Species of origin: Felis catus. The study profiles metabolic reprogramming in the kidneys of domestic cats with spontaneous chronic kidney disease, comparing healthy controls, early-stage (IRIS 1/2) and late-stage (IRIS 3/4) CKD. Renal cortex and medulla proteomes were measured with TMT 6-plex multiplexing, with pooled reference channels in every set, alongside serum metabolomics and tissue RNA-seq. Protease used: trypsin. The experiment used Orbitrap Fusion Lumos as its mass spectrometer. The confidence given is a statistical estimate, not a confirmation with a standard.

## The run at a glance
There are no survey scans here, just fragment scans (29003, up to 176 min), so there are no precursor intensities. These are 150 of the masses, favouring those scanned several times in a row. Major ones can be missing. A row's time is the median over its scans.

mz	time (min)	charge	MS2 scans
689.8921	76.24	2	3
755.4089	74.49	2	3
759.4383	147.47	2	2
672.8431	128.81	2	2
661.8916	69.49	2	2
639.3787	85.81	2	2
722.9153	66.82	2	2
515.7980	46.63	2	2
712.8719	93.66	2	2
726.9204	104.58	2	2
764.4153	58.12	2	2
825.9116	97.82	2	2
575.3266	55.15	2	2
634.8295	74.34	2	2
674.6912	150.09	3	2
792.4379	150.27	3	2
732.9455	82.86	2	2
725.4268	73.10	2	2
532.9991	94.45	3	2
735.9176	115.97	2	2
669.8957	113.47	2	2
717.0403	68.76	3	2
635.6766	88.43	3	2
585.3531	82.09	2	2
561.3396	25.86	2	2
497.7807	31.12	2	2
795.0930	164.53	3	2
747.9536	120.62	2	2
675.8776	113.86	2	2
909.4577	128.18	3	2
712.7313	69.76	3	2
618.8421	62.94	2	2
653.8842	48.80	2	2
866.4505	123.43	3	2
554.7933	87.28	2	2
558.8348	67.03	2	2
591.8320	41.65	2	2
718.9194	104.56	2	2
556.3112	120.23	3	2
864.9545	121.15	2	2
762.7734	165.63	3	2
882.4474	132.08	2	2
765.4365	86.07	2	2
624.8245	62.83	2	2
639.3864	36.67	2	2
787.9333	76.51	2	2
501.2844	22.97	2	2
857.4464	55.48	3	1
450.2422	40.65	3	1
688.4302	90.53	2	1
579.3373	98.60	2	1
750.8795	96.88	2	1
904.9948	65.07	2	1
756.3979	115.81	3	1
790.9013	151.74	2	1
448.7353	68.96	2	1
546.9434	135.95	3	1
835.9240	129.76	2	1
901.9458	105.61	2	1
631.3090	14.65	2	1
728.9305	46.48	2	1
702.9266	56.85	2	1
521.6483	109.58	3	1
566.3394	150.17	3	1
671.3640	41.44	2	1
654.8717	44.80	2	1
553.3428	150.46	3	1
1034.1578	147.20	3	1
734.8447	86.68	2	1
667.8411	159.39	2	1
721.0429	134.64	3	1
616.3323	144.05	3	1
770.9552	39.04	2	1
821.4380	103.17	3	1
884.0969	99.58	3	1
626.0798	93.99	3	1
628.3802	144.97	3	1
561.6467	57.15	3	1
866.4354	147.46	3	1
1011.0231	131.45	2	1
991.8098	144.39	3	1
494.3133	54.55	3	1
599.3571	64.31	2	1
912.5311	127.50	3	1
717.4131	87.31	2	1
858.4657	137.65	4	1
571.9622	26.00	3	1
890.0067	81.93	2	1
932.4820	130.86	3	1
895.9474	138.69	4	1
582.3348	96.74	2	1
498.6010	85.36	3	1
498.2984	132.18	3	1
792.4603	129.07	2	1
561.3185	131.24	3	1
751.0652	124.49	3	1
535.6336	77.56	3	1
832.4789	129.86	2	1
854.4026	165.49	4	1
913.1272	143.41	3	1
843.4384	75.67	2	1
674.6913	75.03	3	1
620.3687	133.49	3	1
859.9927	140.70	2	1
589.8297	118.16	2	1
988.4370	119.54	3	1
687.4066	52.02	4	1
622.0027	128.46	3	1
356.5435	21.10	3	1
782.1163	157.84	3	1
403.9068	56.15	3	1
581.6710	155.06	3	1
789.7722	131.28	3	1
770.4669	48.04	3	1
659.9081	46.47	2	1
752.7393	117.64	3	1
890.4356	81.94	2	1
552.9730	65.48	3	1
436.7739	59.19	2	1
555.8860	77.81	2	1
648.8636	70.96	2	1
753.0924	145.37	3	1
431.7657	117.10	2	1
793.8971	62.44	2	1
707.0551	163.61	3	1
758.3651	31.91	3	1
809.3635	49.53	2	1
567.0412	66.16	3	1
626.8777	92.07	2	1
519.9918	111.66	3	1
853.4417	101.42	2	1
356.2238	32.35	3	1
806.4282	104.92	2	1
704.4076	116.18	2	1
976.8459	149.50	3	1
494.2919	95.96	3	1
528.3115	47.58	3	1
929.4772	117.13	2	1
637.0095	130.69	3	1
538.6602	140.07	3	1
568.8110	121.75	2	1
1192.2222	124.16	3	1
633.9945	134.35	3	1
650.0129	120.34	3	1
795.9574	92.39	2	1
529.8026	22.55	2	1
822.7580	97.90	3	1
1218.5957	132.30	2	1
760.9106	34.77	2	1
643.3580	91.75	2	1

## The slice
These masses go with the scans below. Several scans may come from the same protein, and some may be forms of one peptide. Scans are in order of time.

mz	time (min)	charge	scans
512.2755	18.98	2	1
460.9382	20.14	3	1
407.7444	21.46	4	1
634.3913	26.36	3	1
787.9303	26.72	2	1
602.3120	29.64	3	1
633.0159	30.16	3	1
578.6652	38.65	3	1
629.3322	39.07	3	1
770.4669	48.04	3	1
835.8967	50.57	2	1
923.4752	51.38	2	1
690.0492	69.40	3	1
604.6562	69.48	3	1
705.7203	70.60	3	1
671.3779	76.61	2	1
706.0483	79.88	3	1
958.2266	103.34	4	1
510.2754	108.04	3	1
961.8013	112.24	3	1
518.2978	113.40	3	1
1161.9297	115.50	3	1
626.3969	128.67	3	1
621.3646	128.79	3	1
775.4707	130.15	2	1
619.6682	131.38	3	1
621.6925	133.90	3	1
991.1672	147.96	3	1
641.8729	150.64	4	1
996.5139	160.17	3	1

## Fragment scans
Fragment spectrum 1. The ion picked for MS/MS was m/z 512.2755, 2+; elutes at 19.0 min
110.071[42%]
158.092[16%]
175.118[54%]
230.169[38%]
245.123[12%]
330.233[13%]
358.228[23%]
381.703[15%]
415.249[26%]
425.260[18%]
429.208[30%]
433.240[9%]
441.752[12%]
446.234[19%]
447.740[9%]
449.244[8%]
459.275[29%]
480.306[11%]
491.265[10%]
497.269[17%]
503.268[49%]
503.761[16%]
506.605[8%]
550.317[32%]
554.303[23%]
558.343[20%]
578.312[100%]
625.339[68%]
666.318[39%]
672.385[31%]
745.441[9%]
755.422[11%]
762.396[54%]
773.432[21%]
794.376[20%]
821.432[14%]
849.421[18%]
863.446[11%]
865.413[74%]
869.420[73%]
First choice: [TMT6plex]-QGYPSSR [highly likely]
Fragment annotation:
- y1, 175.118
- y4, 446.234
- y6, 666.318
- b1, 358.228
- b2, 415.249
- b3, 578.312
- b5, 762.396
- b6, 849.421
- y1-NH3, 158.092
- y2-NH3, 245.123
- y4-NH3, 429.208
- a1, 330.233
- a3, 550.317
- a6, 821.432
- precursor-H2O^2, 503.268
- precursor-NH3^2, 503.761
- cleaved tag, 230.169

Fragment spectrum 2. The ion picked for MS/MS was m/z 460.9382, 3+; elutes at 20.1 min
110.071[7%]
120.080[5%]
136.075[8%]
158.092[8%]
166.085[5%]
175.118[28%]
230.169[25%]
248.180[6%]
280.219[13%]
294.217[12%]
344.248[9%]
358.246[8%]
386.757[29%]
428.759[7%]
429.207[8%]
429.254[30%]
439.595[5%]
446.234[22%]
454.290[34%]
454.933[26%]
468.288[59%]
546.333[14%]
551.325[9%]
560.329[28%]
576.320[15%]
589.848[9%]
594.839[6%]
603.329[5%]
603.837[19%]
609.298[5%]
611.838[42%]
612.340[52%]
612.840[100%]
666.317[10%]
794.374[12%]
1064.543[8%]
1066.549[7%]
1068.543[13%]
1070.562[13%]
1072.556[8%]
Against scan 1, the neutral mass is about 357.26 Da heavier. Recurring here: that scan's y1, y4 and y6.
First choice: [TMT6plex]-K[TMT6plex]QGYPSSR [almost certain]
Fragment annotation:
- y1, 175.118
- y4, 446.234
- y5, 609.298
- y6, 666.317
- y7, 794.374
- b1^2, 294.217
- b2^2, 358.246
- b3^2, 386.757
- b4^2, 468.288
- b6^2, 560.329
- y1-NH3, 158.092
- y4-NH3, 429.207
- b6-H2O^2, 551.325
- b7-H2O^2, 594.839
- precursor-H2O^3, 454.933
- imm(Y), 136.075
- cleaved tag, 230.169

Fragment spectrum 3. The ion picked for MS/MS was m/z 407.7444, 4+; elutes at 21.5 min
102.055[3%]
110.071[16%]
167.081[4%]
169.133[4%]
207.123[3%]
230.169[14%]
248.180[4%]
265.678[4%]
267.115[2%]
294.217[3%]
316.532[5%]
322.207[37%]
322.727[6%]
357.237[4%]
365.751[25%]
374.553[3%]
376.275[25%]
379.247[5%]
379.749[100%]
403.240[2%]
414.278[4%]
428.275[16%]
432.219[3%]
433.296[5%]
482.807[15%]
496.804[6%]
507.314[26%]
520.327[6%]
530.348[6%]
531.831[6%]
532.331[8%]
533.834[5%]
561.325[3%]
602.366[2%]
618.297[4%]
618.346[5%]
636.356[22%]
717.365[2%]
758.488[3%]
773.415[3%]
First choice: [TMT6plex]-K[TMT6plex]GNPHEMK[TMT6plex] [almost certain]
Fragment annotation:
- y1, 376.275
- y2, 507.314
- y3, 636.356
- y4, 773.415
- b1^2, 294.217
- b2^2, 322.727
- b3, 758.488
- b3^2, 379.749
- b4^2, 428.275
- b5^2, 496.804
- b6^2, 561.325
- b6^3, 374.553
- y3-H2O, 618.346
- precursor-H2O^4, 403.240
- imm(E), 102.055
- imm(H), 110.071
- cleaved tag, 230.169

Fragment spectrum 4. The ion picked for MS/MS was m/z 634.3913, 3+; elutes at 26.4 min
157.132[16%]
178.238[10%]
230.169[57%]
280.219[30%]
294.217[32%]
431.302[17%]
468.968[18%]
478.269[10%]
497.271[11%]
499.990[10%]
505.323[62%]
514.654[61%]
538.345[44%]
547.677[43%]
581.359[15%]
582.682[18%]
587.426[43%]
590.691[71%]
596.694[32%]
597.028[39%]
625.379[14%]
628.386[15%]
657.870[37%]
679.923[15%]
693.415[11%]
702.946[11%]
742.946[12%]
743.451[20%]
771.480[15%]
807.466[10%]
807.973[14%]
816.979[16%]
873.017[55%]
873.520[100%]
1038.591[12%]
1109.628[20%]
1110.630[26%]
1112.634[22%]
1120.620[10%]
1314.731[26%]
First choice: [TMT6plex]-K[TMT6plex]PPHK[TMT6plex]EHVEL [highly likely]
Fragment annotation:
- y4, 497.271
- y7, 1120.620
- y9, 1314.731
- y9^2, 657.870
- b1, 587.426
- b1^2, 294.217
- b6^2, 702.946
- b7^2, 771.480
- precursor-H2O^3, 628.386
- cleaved tag, 230.169

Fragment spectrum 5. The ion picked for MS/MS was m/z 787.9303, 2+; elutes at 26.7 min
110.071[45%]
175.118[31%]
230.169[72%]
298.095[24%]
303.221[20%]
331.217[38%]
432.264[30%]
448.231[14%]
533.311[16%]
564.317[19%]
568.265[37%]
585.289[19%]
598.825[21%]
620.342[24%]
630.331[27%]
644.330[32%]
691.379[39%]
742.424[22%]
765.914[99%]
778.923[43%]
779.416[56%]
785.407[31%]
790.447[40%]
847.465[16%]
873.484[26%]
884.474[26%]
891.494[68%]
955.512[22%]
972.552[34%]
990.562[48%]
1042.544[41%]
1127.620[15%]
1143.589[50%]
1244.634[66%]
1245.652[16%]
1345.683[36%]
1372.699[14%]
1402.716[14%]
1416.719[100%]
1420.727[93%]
First choice: [TMT6plex]-TTTSAVTVHC[Carbamidomethyl]LR [almost certain]
Fragment annotation:
- y1, 175.118
- y3, 448.231
- y4, 585.289
- y6, 785.407
- y7, 884.474
- y8, 955.512
- y9, 1042.544
- y10, 1143.589
- y11, 1244.634
- b1, 331.217
- b2, 432.264
- b3, 533.311
- b4, 620.342
- b5, 691.379
- b6, 790.447
- b7, 891.494
- b8, 990.562
- b9, 1127.620
- b9^2, 564.317
- b10^2, 644.330
- y4-NH3, 568.265
- b7-H2O, 873.484
- b8-H2O, 972.552
- a1, 303.221
- precursor-H2O^2, 778.923
- precursor-NH3^2, 779.416
- int. HC[Carbamidomethyl], 298.095
- imm(H), 110.071
- cleaved tag, 230.169

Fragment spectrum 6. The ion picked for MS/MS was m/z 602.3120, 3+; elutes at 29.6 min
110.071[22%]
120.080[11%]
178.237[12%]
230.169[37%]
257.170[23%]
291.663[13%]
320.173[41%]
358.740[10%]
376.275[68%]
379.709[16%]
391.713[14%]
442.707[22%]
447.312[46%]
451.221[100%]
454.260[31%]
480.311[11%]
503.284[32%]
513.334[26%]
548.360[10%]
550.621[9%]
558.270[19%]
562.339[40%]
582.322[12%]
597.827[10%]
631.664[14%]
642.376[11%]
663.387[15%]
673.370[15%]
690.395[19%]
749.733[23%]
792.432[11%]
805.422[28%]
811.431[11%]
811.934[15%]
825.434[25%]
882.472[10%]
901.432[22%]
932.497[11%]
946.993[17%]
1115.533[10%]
First choice: [TMT6plex]-SHQGFDVDQDAK[TMT6plex] [almost certain]
Fragment annotation:
- y1, 376.275
- y2, 447.312
- y3, 562.339
- y4, 690.395
- y5, 805.422
- b2, 454.260
- b3, 582.322
- b3^2, 291.663
- b4^2, 320.173
- b6, 901.432
- b6^2, 451.221
- b8, 1115.533
- b8^2, 558.270
- y4-NH3, 673.370
- b6-NH3^2, 442.707
- imm(H), 110.071
- imm(F), 120.080
- cleaved tag, 230.169

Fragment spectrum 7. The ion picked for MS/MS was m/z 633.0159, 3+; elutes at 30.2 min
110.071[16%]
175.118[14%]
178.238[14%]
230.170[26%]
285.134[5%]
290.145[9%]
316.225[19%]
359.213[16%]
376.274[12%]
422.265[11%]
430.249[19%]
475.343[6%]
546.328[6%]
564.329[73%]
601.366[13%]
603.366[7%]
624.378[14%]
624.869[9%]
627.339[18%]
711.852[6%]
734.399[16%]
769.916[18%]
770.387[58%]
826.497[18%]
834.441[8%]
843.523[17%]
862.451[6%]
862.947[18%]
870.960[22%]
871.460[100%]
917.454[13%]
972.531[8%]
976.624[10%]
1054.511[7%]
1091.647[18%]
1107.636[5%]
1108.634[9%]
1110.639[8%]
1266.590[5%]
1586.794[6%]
First choice: [TMT6plex]-EAPQDFHPDRVK[TMT6plex] [almost certain]
Fragment annotation:
- y1, 376.274
- y2, 475.343
- y3^2, 316.225
- y5, 843.523
- y5^2, 422.265
- y7^2, 564.329
- y10^2, 734.399
- y11^2, 769.916
- b1, 359.213
- b2, 430.249
- b5, 770.387
- b6, 917.454
- b7, 1054.511
- b9, 1266.590
- b10^2, 711.852
- y5-NH3, 826.497
- precursor-NH3^3, 627.339
- int. FH, 285.134
- imm(H), 110.071
- cleaved tag, 230.170

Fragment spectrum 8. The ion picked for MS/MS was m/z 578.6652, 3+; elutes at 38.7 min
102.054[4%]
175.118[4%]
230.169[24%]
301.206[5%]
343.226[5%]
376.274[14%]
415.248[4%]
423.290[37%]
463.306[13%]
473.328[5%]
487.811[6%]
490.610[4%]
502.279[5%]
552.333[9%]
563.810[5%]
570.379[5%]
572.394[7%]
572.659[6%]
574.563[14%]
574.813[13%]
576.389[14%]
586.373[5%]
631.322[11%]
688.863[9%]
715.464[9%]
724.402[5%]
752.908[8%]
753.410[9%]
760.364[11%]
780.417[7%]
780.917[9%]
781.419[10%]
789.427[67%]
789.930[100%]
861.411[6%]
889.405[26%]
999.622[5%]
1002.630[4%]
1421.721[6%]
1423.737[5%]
First choice: [TMT6plex]-GGASEEEIRLSK[TMT6plex] [almost certain]
Fragment annotation:
- y1, 376.274
- y2, 463.306
- y3, 576.389
- y5^2, 423.290
- y6^2, 487.811
- y7^2, 552.333
- y11^2, 724.402
- b3, 415.248
- b4, 502.279
- b5, 631.322
- b6, 760.364
- b7, 889.405
- y4-NH3, 715.464
- a7, 861.411
- precursor-H2O^3, 572.659
- imm(E), 102.054
- cleaved tag, 230.169

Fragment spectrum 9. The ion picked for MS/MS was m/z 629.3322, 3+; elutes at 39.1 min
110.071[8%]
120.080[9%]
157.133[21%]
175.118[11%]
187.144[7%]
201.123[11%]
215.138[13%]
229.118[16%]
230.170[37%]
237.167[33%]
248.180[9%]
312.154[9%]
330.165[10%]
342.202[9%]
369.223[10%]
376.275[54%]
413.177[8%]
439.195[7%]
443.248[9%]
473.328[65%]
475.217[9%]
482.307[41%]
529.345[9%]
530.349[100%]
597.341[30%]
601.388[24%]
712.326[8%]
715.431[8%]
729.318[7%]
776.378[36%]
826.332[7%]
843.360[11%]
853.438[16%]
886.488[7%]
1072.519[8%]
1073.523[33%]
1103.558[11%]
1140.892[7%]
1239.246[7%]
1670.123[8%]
First choice: LDITPNSGTTGNNAGPK[TMT6plex] [almost certain]
Fragment annotation:
- y1, 376.275
- y2, 473.328
- y2^2, 237.167
- y3, 530.349
- y4, 601.388
- y5, 715.431
- y7, 886.488
- b2, 229.118
- b3, 342.202
- b4, 443.248
- a2, 201.123
- int. IT-CO, 187.144
- int. IT, 215.138
- int. DIT-H2O, 312.154
- int. DIT, 330.165
- cleaved tag, 230.170

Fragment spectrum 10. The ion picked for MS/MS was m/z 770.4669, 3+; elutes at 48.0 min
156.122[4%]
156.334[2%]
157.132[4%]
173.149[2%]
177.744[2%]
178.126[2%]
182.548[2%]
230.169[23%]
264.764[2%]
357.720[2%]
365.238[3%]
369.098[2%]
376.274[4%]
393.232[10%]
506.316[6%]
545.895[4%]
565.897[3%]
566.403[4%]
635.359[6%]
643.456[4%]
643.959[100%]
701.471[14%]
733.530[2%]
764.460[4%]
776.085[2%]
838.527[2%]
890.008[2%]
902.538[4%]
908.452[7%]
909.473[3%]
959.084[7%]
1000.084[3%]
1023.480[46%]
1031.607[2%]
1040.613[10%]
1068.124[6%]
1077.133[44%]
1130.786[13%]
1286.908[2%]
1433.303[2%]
First choice: [TMT6plex]-YLEGTDDPVK[TMT6plex]K[TMT6plex]K[TMT6plex] [almost certain]
Fragment annotation:
- y1, 376.274
- y2, 733.530
- y3^2, 545.895
- y5, 1286.908
- y5^2, 643.959
- y6^2, 701.471
- y10^2, 902.538
- y11^2, 959.084
- b1, 393.232
- b2, 506.316
- b3, 635.359
- b6, 908.452
- b7, 1023.480
- a1, 365.238
- precursor-H2O^3, 764.460
- cleaved tag, 230.169

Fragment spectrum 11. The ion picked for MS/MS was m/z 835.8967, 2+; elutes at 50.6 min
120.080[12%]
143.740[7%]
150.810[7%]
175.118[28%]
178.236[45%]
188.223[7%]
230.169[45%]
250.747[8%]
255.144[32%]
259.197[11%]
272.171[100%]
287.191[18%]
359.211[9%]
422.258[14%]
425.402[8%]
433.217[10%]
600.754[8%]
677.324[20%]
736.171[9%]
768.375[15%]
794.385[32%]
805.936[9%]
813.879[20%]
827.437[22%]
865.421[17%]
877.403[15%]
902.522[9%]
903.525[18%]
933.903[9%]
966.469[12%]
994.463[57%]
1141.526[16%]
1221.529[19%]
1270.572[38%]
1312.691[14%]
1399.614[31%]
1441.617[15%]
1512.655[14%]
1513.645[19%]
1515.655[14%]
First choice: [TMT6plex]-GYGGTEAEFEEPR [almost certain]
Fragment annotation:
- y1, 175.118
- y2, 272.171
- y5, 677.324
- y7, 877.403
- y11, 1221.529
- b1, 287.191
- b6, 794.385
- b7, 865.421
- b8, 994.463
- b9, 1141.526
- b10, 1270.572
- b11, 1399.614
- y2-NH3, 255.144
- a1, 259.197
- a2, 422.258
- a8, 966.469
- imm(F), 120.080
- cleaved tag, 230.169

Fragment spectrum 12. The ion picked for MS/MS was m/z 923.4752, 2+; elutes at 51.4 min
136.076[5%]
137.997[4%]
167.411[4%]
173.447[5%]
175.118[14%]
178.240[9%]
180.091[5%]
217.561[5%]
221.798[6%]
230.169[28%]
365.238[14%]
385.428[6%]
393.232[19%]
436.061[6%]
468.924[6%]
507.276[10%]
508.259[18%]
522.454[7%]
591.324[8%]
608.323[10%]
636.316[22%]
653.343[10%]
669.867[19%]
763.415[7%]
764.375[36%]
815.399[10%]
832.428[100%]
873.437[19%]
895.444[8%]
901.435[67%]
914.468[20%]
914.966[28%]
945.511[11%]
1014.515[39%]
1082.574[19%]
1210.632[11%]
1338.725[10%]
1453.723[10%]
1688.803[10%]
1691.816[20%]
First choice: [TMT6plex]-YNEQHIPGSPFTAR [almost certain]
Fragment annotation:
- y1, 175.118
- y5, 591.324
- y8, 832.428
- y9, 945.511
- y10, 1082.574
- y11, 1210.632
- y13, 1453.723
- b1, 393.232
- b2, 507.276
- b3, 636.316
- b4, 764.375
- b5, 901.435
- b6, 1014.515
- y8-NH3, 815.399
- a1, 365.238
- a3, 608.323
- a5, 873.437
- precursor-H2O^2, 914.468
- precursor-NH3^2, 914.966
- imm(Y), 136.076
- cleaved tag, 230.169

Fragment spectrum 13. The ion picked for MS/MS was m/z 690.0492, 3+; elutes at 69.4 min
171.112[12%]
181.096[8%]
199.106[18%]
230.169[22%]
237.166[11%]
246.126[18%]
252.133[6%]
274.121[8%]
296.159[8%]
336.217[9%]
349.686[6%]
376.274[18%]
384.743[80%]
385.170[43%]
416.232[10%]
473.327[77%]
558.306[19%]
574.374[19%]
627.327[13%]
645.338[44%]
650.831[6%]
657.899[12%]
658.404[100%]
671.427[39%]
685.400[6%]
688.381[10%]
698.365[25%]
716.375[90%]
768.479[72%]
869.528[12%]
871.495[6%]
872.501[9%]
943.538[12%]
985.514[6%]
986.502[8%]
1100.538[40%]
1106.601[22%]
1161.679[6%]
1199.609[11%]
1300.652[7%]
First choice: [TMT6plex]-ADAASAPTADVTPPTPK[TMT6plex] [almost certain]
Fragment annotation:
- y1, 376.274
- y2, 473.327
- y2^2, 237.166
- y3, 574.374
- y4, 671.427
- y4^2, 336.217
- y5, 768.479
- y5^2, 384.743
- y6, 869.528
- b2, 416.232
- b4, 558.306
- b5, 645.338
- b6, 716.375
- b9, 985.514
- b10, 1100.538
- b11, 1199.609
- b12, 1300.652
- b5-H2O, 627.327
- b6-H2O, 698.365
- a6, 688.381
- int. PT-CO, 171.112
- int. PT-H2O, 181.096
- int. PT, 199.106
- int. TPP, 296.159
- int. PTAD, 385.170
- cleaved tag, 230.169

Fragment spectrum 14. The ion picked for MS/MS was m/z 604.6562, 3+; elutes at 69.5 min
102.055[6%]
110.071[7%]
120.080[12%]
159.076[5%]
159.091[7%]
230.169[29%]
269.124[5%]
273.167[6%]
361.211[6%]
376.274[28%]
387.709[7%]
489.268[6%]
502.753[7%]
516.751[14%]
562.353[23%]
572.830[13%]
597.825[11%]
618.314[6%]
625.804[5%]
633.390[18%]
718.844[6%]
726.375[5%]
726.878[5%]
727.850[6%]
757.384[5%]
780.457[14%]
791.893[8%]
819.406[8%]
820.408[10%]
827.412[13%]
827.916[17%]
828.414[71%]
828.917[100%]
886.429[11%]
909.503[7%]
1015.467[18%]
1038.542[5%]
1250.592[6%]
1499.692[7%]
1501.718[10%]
First choice: [TMT6plex]-MQEREEFAWK[TMT6plex] [almost certain]
Fragment annotation:
- y1, 376.274
- y2, 562.353
- y3, 633.390
- y4, 780.457
- y5, 909.503
- y6, 1038.542
- y7^2, 597.825
- y9^2, 726.375
- b1, 361.211
- b2, 489.268
- b3, 618.314
- b4^2, 387.709
- b6^2, 516.751
- b8, 1250.592
- b8^2, 625.804
- b9^2, 718.844
- y2-NH3^2, 273.167
- b4-NH3, 757.384
- b5-NH3, 886.429
- b6-NH3, 1015.467
- imm(E), 102.055
- imm(F), 120.080
- imm(W), 159.091
- cleaved tag, 230.169
- y9^2+i, 726.878

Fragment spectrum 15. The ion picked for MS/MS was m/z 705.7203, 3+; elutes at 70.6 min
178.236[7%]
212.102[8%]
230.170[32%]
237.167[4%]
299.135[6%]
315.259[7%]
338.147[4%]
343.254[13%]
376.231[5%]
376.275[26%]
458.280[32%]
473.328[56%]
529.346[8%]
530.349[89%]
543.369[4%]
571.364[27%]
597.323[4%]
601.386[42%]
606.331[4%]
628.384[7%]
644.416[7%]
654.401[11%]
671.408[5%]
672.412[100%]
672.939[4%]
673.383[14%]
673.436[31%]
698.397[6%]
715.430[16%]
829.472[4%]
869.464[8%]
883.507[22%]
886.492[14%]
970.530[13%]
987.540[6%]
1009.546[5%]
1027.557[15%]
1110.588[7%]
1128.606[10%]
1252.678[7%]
Compared with scan 9, the neutral mass is about 229.16 Da heavier. Shared peaks include scan 9's y1, y2, y2^2, y3, y4, y5 and y7. Moved by the same mass: scan 9's b2 to 458.280, b3 to 571.364, b4 to 672.412.
First choice: [TMT6plex]-LDITPNSGTTGNNAGPK[TMT6plex] [almost certain]
Fragment annotation:
- y1, 376.275
- y2, 473.328
- y2^2, 237.167
- y3, 530.349
- y4, 601.386
- y5, 715.430
- y6, 829.472
- y7, 886.492
- y8, 987.540
- b1, 343.254
- b2, 458.280
- b3, 571.364
- b4, 672.412
- b6, 883.507
- b8, 1027.557
- b9, 1128.606
- y5-NH3, 698.397
- y7-NH3, 869.464
- b4-H2O, 654.401
- b8-H2O, 1009.546
- b9-H2O, 1110.588
- a1, 315.259
- a3, 543.369
- a4, 644.416
- int. PN, 212.102
- int. PNS, 299.135
- cleaved tag, 230.170

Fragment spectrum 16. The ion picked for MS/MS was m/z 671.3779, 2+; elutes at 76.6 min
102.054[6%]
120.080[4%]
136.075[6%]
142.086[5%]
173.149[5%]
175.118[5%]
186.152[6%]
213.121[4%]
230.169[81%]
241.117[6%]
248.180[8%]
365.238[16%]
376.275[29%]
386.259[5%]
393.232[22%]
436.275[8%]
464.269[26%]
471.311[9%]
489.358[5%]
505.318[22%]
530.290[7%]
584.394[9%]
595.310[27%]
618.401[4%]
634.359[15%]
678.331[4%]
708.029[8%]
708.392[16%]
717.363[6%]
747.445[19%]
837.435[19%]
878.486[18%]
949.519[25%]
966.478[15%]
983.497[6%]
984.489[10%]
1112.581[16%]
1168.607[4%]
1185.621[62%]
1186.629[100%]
First choice: [TMT6plex]-YAMLEEK[TMT6plex] [almost certain]
Fragment annotation:
- y1, 376.275
- y2, 505.318
- y3, 634.359
- y4, 747.445
- y5, 878.486
- y6, 949.519
- b1, 393.232
- b2, 464.269
- b3, 595.310
- b4, 708.392
- b5, 837.435
- b6, 966.478
- a1, 365.238
- a2, 436.275
- imm(E), 102.054
- imm(Y), 136.075
- cleaved tag, 230.169

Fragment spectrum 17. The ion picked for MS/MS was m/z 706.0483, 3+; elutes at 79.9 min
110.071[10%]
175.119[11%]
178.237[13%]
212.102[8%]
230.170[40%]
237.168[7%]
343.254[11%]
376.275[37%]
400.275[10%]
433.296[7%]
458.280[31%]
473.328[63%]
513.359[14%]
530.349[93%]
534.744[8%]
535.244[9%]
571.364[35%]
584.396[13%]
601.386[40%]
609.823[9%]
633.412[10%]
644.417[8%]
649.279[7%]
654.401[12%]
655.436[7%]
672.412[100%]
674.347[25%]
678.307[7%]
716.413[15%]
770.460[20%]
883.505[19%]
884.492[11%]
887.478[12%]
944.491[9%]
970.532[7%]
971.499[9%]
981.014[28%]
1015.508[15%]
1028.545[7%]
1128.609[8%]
Compared with scan 15, the neutral mass is about 0.98 Da heavier. The peaks in common include that scan's b4, b6, b9, y1, y2, y2^2, y3 and y4. Shifted by that mass: that scan's y5 to 716.413, y7 to 887.478.
First choice: [TMT6plex]-LDITPNSGTTGNN[Deamidated]AGPK[TMT6plex] [almost certain]
Fragment annotation:
- y1, 376.275
- y2, 473.328
- y2^2, 237.168
- y3, 530.349
- y4, 601.386
- y5, 716.413
- y7, 887.478
- b1, 343.254
- b2, 458.280
- b3, 571.364
- b4, 672.412
- b6, 883.505
- b7, 970.532
- b9, 1128.609
- y8-NH3, 971.499
- b4-H2O, 654.401
- a4, 644.417
- int. PN, 212.102
- cleaved tag, 230.170

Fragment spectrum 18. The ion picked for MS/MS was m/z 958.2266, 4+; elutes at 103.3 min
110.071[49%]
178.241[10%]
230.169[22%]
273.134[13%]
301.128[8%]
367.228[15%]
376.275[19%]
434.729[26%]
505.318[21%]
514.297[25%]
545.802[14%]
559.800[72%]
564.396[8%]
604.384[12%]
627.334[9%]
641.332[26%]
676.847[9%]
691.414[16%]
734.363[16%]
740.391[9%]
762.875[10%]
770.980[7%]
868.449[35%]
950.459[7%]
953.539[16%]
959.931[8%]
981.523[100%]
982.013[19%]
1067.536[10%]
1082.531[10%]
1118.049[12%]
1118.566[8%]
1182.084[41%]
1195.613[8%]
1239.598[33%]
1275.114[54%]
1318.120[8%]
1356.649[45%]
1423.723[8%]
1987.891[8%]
First choice: [TMT6plex]-HFPEAGIHYADGATGDGRPLDVELSGSC[Carbamidomethyl]SVEK[TMT6plex] [almost certain]
Fragment annotation:
- y1, 376.275
- y2, 505.318
- y3, 604.384
- y4, 691.414
- y8, 1082.531
- y9, 1195.613
- y11, 1423.723
- y18^2, 1067.536
- y19^2, 1118.049
- y21^2, 1182.084
- y22^2, 1239.598
- y23^2, 1275.114
- y24^2, 1356.649
- y25^3, 950.459
- b1, 367.228
- b2, 514.297
- b4, 740.391
- b6, 868.449
- b6^2, 434.729
- b7, 981.523
- b8^2, 559.800
- b9^2, 641.332
- b10^2, 676.847
- b11^2, 734.363
- b12^2, 762.875
- a7, 953.539
- int. HY-CO, 273.134
- int. HY, 301.128
- imm(H), 110.071
- cleaved tag, 230.169

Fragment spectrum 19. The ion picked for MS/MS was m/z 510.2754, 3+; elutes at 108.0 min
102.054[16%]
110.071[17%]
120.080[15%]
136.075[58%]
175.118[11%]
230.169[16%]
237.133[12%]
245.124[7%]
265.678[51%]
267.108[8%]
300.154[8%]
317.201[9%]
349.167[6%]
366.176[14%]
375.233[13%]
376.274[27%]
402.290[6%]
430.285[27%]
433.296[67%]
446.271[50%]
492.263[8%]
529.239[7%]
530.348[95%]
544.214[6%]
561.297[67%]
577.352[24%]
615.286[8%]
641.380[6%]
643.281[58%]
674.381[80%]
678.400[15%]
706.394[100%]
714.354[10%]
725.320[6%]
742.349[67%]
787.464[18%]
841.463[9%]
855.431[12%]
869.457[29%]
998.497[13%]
First choice: VHEYNVLLDALSR [almost certain]
Fragment annotation:
- y1, 175.118
- y3, 375.233
- y4, 446.271
- y5, 561.297
- y6, 674.381
- y7, 787.464
- b2, 237.133
- b3, 366.176
- b4, 529.239
- b5, 643.281
- b6, 742.349
- b7, 855.431
- y2-NH3, 245.124
- b6-NH3, 725.320
- a5, 615.286
- a6, 714.354
- int. HE, 267.108
- int. LDA, 300.154
- int. HEYN, 544.214
- imm(E), 102.054
- imm(H), 110.071
- imm(Y), 136.075

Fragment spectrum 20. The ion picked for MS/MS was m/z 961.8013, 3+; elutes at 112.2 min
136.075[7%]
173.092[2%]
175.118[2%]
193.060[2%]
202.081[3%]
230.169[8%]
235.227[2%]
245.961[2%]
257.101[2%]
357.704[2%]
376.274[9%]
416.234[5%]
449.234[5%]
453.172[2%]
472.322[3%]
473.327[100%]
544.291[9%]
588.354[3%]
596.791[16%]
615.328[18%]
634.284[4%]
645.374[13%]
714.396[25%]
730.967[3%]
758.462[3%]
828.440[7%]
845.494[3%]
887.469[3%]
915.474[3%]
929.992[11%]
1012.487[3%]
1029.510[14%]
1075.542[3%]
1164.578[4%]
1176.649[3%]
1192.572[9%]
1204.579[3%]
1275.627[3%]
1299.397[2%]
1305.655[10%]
First choice: [TMT6plex]-DAQAVNSNYLSDTAEDDSLGDPK[TMT6plex] [almost certain]
Fragment annotation:
- y1, 376.274
- y2, 473.327
- y3, 588.354
- y4, 645.374
- y5, 758.462
- y6, 845.494
- y8, 1075.542
- y9, 1204.579
- y10, 1275.627
- b2, 416.234
- b3, 544.291
- b4, 615.328
- b5, 714.396
- b6, 828.440
- b7, 915.474
- b8, 1029.510
- b9, 1192.572
- b10, 1305.655
- b8-NH3, 1012.487
- a7, 887.469
- a9, 1164.578
- int. TA, 173.092
- int. NS, 202.081
- imm(Y), 136.075
- cleaved tag, 230.169

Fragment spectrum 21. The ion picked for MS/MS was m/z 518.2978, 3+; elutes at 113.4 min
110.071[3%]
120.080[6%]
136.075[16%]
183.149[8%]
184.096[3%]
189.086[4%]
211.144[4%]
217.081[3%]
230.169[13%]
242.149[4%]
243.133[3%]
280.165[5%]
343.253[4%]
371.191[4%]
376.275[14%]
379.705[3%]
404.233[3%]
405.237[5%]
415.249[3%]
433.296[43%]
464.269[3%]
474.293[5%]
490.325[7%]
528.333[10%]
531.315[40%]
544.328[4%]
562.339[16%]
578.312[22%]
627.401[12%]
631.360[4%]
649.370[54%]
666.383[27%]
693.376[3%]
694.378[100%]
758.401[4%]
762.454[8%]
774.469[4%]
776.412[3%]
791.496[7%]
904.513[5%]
First choice: [TMT6plex]-LMGYPLSEGK[TMT6plex] [almost certain]
Fragment annotation:
- y1, 376.275
- y2, 433.296
- y3, 562.339
- y4, 649.370
- y5, 762.454
- b1, 343.253
- b2, 474.293
- b3, 531.315
- b4, 694.378
- b6, 904.513
- y3-H2O, 544.328
- y4-H2O, 631.360
- a4, 666.383
- int. PL-CO, 183.149
- int. SE-CO, 189.086
- int. PL, 211.144
- int. SE, 217.081
- imm(Y), 136.075
- cleaved tag, 230.169

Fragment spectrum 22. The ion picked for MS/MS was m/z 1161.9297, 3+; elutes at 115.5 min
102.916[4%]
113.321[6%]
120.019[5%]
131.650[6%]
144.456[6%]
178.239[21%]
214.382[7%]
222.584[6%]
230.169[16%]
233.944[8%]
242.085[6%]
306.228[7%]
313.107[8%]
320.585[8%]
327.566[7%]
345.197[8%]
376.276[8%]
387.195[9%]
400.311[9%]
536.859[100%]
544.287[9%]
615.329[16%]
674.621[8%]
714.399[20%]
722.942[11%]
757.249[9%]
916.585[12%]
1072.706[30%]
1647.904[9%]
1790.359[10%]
First choice: [TMT6plex]-DAQAVNSNYLSDTAEDDSLGDPK[TMT6plex]LEK[TMT6plex] at M+1 [highly likely]
Fragment annotation:
- y1, 376.276
- y5, 1072.706
- y5^2, 536.859
- y9^2, 722.942
- b1, 345.197
- b3, 544.287
- b4, 615.329
- b5, 714.399
- cleaved tag, 230.169

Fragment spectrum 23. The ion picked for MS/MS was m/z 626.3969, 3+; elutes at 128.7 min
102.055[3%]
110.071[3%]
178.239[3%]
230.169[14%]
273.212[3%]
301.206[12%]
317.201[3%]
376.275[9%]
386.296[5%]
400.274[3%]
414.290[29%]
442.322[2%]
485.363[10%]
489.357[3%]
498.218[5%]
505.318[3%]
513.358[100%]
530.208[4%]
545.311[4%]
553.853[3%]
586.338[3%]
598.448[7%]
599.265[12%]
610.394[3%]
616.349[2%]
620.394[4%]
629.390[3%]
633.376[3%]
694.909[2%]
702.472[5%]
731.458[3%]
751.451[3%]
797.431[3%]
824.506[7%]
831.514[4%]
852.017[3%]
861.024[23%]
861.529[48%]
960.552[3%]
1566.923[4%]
First choice: [TMT6plex]-SVEILK[TMT6plex]EMIK[TMT6plex] [highly likely]
Fragment annotation:
- y1, 376.275
- y2, 489.357
- y3, 620.394
- y5^2, 553.853
- y6^2, 610.394
- y8^2, 731.458
- b1, 317.201
- b3, 545.311
- b7^2, 629.390
- b8^2, 694.909
- b9^2, 751.451
- imm(E), 102.055
- cleaved tag, 230.169

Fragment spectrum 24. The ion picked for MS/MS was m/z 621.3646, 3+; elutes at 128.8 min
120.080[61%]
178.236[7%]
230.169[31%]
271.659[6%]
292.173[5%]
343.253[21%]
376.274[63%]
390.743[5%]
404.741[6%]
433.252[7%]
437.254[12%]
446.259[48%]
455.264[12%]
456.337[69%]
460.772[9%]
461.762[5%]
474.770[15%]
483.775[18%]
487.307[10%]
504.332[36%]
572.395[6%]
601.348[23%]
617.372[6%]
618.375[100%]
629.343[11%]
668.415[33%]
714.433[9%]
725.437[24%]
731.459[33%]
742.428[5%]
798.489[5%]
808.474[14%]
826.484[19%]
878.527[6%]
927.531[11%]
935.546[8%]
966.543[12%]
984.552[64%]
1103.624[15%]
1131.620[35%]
First choice: [TMT6plex]-LLPDGTTGFINQK[TMT6plex] [almost certain]
Fragment annotation:
- y1, 376.274
- y2, 504.332
- y3, 618.375
- y4, 731.459
- y5, 878.527
- y6, 935.546
- b1, 343.253
- b2, 456.337
- b4, 668.415
- b5, 725.437
- b6, 826.484
- b7, 927.531
- b8, 984.552
- b9, 1131.620
- y2-NH3, 487.307
- y3-NH3, 601.348
- y4-NH3, 714.433
- b6-H2O, 808.474
- b8-H2O, 966.543
- a6, 798.489
- a9, 1103.624
- imm(F), 120.080
- cleaved tag, 230.169

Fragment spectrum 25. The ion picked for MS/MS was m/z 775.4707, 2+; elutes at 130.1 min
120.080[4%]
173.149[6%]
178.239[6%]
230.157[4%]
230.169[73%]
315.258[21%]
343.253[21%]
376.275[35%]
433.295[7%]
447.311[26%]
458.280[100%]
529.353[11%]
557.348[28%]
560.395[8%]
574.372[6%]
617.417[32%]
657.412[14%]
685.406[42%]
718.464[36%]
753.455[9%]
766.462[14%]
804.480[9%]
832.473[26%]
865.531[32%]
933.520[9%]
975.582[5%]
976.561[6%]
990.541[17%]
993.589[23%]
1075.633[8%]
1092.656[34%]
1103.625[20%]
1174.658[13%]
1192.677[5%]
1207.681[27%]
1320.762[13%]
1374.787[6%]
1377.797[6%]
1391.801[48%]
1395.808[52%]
First choice: [TMT6plex]-LDVQFTGLAK[TMT6plex] [almost certain]
Fragment annotation:
- y1, 376.275
- y2, 447.311
- y3, 560.395
- y4, 617.417
- y5, 718.464
- y6, 865.531
- y7, 993.589
- y8, 1092.656
- y9, 1207.681
- b1, 343.253
- b2, 458.280
- b3, 557.348
- b4, 685.406
- b5, 832.473
- b6, 933.520
- b7, 990.541
- b8, 1103.625
- b9, 1174.658
- y7-H2O, 975.582
- y7-NH3, 976.561
- y8-NH3, 1075.633
- a1, 315.258
- a3, 529.353
- a4, 657.412
- a5, 804.480
- precursor-H2O^2, 766.462
- imm(F), 120.080
- cleaved tag, 230.169

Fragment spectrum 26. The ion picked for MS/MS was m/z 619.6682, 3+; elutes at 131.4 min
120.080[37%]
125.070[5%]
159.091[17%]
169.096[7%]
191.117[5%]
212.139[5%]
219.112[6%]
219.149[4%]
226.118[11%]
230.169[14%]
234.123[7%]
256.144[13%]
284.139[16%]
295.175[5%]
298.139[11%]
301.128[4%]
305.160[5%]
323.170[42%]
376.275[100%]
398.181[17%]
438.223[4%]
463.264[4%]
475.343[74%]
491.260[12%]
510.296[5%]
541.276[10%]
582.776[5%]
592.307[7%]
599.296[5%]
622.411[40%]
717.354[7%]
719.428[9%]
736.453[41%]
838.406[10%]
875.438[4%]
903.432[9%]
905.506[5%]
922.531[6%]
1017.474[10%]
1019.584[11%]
First choice: FAPPQPAEPWNFVK[TMT6plex] [almost certain]
Fragment annotation:
- y1, 376.275
- y2, 475.343
- y3, 622.411
- y4, 736.453
- y5, 922.531
- y6, 1019.584
- y6^2, 510.296
- b2, 219.112
- b5, 541.276
- b8, 838.406
- y4-NH3, 719.428
- y5-NH3, 905.506
- a2, 191.117
- int. AP, 169.096
- int. PQ, 226.118
- int. PW-CO, 256.144
- int. PW, 284.139
- int. PAE, 298.139
- int. WN, 301.128
- int. PPQ, 323.170
- int. PWN, 398.181
- int. PPQPA, 491.260
- imm(F), 120.080
- imm(W), 159.091
- cleaved tag, 230.169

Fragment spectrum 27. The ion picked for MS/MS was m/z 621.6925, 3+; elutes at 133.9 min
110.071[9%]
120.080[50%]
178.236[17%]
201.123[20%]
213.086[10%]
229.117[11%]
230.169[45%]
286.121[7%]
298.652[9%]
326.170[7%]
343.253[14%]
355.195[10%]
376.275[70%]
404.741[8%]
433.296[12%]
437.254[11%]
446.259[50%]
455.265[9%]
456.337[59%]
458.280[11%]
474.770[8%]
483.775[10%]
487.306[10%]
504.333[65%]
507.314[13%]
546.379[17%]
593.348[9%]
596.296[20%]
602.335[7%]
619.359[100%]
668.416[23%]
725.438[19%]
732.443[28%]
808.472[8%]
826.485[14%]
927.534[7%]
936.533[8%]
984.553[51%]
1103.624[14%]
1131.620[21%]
Against scan 24, the neutral mass is about 0.98 Da heavier. Recurring here: that scan's b4, b5, b6, b7, b8, b9, y1 and y2. Moved by the same mass: that scan's y3 to 619.359, y4 to 732.443, y6 to 936.533.
First choice: [TMT6plex]-LLPDGTTGFIN[Deamidated]QK[TMT6plex] [almost certain]
Fragment annotation:
- y1, 376.275
- y2, 504.333
- y3, 619.359
- y4, 732.443
- y6, 936.533
- b1, 343.253
- b2, 456.337
- b4, 668.416
- b5, 725.438
- b6, 826.485
- b7, 927.534
- b8, 984.553
- b9, 1131.620
- y2-NH3, 487.306
- y3-NH3, 602.335
- b6-H2O, 808.472
- a9, 1103.624
- int. IN[Deamidated]-CO, 201.123
- int. PD, 213.086
- int. IN[Deamidated], 229.117
- int. LPD, 326.170
- imm(F), 120.080
- cleaved tag, 230.169

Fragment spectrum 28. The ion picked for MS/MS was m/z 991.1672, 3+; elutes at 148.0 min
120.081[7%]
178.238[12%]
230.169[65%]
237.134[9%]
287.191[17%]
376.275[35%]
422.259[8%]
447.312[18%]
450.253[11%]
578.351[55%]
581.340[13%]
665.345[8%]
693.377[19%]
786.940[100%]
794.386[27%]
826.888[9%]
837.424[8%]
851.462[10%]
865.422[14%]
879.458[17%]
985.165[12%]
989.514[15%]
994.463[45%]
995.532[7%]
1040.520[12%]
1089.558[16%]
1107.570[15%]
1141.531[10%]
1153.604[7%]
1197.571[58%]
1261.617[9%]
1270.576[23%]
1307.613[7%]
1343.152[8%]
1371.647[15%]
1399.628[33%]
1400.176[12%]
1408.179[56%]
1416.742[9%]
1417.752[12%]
Relative to scan 11, the neutral mass is about 1300.70 Da heavier. Shared peaks include scan 11's b1, b6, b7, b8, b9, b10 and b11.
First choice: [TMT6plex]-GYGGTEAEFEEPRVIDLWDMAK[TMT6plex] [almost certain]
Fragment annotation:
- y1, 376.275
- y2, 447.312
- y3, 578.351
- y4, 693.377
- y5, 879.458
- y7, 1107.570
- y11^2, 786.940
- y12^2, 851.462
- y14^2, 989.514
- y16^2, 1089.558
- y20^2, 1261.617
- y21^2, 1343.152
- b1, 287.191
- b2, 450.253
- b5, 665.345
- b6, 794.386
- b7, 865.422
- b8, 994.463
- b9, 1141.531
- b10, 1270.576
- b11, 1399.628
- b13^2, 826.888
- b19^2, 1197.571
- a2, 422.259
- a7, 837.424
- precursor-H2O^3, 985.165
- int. PRVID, 581.340
- imm(F), 120.081
- cleaved tag, 230.169

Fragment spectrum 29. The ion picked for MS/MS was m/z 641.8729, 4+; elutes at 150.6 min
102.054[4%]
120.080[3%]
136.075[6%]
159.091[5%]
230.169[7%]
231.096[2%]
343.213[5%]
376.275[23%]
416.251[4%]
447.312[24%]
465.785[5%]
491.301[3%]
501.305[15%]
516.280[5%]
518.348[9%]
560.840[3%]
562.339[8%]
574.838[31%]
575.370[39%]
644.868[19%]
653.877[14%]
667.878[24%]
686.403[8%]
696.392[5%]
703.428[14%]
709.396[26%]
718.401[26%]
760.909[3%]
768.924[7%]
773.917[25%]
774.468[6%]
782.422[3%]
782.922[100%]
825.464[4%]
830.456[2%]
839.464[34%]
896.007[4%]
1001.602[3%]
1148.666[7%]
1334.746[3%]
First choice: [TMT6plex]-DK[TMT6plex]EVAFWTELLAQGAAK[TMT6plex] [almost certain]
Fragment annotation:
- y1, 376.275
- y2, 447.312
- y3, 518.348
- y4, 575.370
- y5, 703.428
- y6, 774.468
- b3^2, 416.251
- b4^2, 465.785
- b5, 1001.602
- b5^2, 501.305
- b6, 1148.666
- b6^2, 574.838
- b7, 1334.746
- b7^2, 667.878
- b8^2, 718.401
- b9^2, 782.922
- b10^2, 839.464
- b11^2, 896.007
- y5-NH3, 686.403
- b8-H2O^2, 709.396
- b9-H2O^2, 773.917
- b10-H2O^2, 830.456
- int. TE, 231.096
- imm(E), 102.054
- imm(F), 120.080
- imm(W), 159.091
- cleaved tag, 230.169

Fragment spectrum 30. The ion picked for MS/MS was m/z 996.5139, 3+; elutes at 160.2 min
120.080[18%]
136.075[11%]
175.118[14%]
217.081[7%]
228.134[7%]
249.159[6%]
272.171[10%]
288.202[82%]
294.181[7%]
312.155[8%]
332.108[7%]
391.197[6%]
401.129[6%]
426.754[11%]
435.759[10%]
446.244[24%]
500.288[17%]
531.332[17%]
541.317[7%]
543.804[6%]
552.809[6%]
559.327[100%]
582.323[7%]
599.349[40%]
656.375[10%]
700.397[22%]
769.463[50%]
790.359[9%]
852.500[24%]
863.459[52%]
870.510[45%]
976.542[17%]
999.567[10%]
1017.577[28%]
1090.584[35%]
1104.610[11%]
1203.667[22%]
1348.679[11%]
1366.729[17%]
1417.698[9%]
First choice: [TMT6plex]-ESIPLTFSEDC[Carbamidomethyl]LYLNIYTPVDLR [almost certain]
Fragment annotation:
- y1, 175.118
- y2, 288.202
- y5, 599.349
- y6, 700.397
- y7, 863.459
- y8, 976.542
- y9, 1090.584
- y10, 1203.667
- y11, 1366.729
- b2, 446.244
- b3, 559.327
- b4, 656.375
- b5, 769.463
- b6, 870.510
- b7, 1017.577
- b8, 1104.610
- b10, 1348.679
- y5-NH3, 582.323
- b3-H2O, 541.317
- b6-H2O, 852.500
- b7-H2O, 999.567
- a3, 531.332
- int. SE, 217.081
- int. LN, 228.134
- int. PVD, 312.155
- int. SED, 332.108
- int. YLN, 391.197
- imm(F), 120.080
- imm(Y), 136.075

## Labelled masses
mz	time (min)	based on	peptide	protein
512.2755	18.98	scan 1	[TMT6plex]-QGYPSSR	GBA3
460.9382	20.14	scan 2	[TMT6plex]-K[TMT6plex]QGYPSSR	GBA3
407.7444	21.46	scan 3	[TMT6plex]-K[TMT6plex]GNPHEMK[TMT6plex]	NDUFA10
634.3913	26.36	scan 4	[TMT6plex]-K[TMT6plex]PPHK[TMT6plex]EHVEL	CES-K1
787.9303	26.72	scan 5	[TMT6plex]-TTTSAVTVHC[Carbamidomethyl]LR	CES-K1
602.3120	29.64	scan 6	[TMT6plex]-SHQGFDVDQDAK[TMT6plex]	ANXA13
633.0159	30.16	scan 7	[TMT6plex]-EAPQDFHPDRVK[TMT6plex]	FLNA
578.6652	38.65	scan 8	[TMT6plex]-GGASEEEIRLSK[TMT6plex]	CES-K1
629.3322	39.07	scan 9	LDITPNSGTTGNNAGPK[TMT6plex]	NDRG1
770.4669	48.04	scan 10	[TMT6plex]-YLEGTDDPVK[TMT6plex]K[TMT6plex]K[TMT6plex]	CES-K1
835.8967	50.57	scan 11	[TMT6plex]-GYGGTEAEFEEPR	LRPAP1
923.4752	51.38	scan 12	[TMT6plex]-YNEQHIPGSPFTAR	FLNA
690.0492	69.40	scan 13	[TMT6plex]-ADAASAPTADVTPPTPK[TMT6plex]	GORASP2
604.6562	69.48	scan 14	[TMT6plex]-MQEREEFAWK[TMT6plex]	LRPAP1
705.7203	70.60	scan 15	[TMT6plex]-LDITPNSGTTGNNAGPK[TMT6plex]	NDRG1
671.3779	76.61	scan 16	[TMT6plex]-YAMLEEK[TMT6plex]	LRPAP1
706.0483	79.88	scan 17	[TMT6plex]-LDITPNSGTTGNN[Deamidated]AGPK[TMT6plex]	NDRG1
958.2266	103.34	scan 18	[TMT6plex]-HFPEAGIHYADGATGDGRPLDVELSGSC[Carbamidomethyl]SVEK[TMT6plex]	NDUFA10
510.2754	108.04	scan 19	VHEYNVLLDALSR	LRPAP1
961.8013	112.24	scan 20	[TMT6plex]-DAQAVNSNYLSDTAEDDSLGDPK[TMT6plex]	LRPAP1
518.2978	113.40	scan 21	[TMT6plex]-LMGYPLSEGK[TMT6plex]	CES-K1
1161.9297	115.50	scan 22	[TMT6plex]-DAQAVNSNYLSDTAEDDSLGDPK[TMT6plex]LEK[TMT6plex] at M+1	LRPAP1
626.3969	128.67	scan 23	[TMT6plex]-SVEILK[TMT6plex]EMIK[TMT6plex]	PKM
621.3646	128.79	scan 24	[TMT6plex]-LLPDGTTGFINQK[TMT6plex]	GBA3
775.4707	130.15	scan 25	[TMT6plex]-LDVQFTGLAK[TMT6plex]	FLNA
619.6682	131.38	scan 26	FAPPQPAEPWNFVK[TMT6plex]	CES-K1
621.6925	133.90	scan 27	[TMT6plex]-LLPDGTTGFIN[Deamidated]QK[TMT6plex]	GBA3
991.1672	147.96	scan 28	[TMT6plex]-GYGGTEAEFEEPRVIDLWDMAK[TMT6plex]	LRPAP1
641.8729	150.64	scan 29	[TMT6plex]-DK[TMT6plex]EVAFWTELLAQGAAK[TMT6plex]	CES-K1
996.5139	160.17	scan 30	[TMT6plex]-ESIPLTFSEDC[Carbamidomethyl]LYLNIYTPVDLR	CES-K1

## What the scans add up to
- Scans 1, 2, 24 and 27: 3 peptides of Glucosylceramidase beta 3 (gene/pseudogene) (GBA3, A0ABI7ZGT9). These scans cover residues 83-95 and 278-285 of its 469 residues.
- Scans 3 and 18: 2 peptides of NADH dehydrogenase [ubiquinone] 1 alpha subcomplex subunit 10, mitochondrial (NDUFA10, A0ABI7X5N5). These scans cover residues 85-116 and 221-228 of its 455 residues.
- Scans 4, 5, 8, 10, 21, 26, 29 and 30: 8 peptides of Carboxylic ester hydrolase (CES-K1, Q766D7). These scans cover residues 66-79, 107-129, 276-287, 362-371, 402-413, 482-493 and 540-566 of its 566 residues.
- Scans 7, 12 and 25: 3 peptides of Calponin-homology (CH) domain-containing protein (FLNA, A0ABI7VSR4). These scans cover residues 665-676, 907-916 and 1938-1951 of its 2647 residues.
- Scans 11, 14, 16, 19, 20, 22 and 28: 7 peptides of LDL receptor related protein associated protein 1 (LRPAP1, A0ABI7ZB08). These scans cover residues 185-194, 229-254, 338-350, 400-421 and 480-486 of its 513 residues.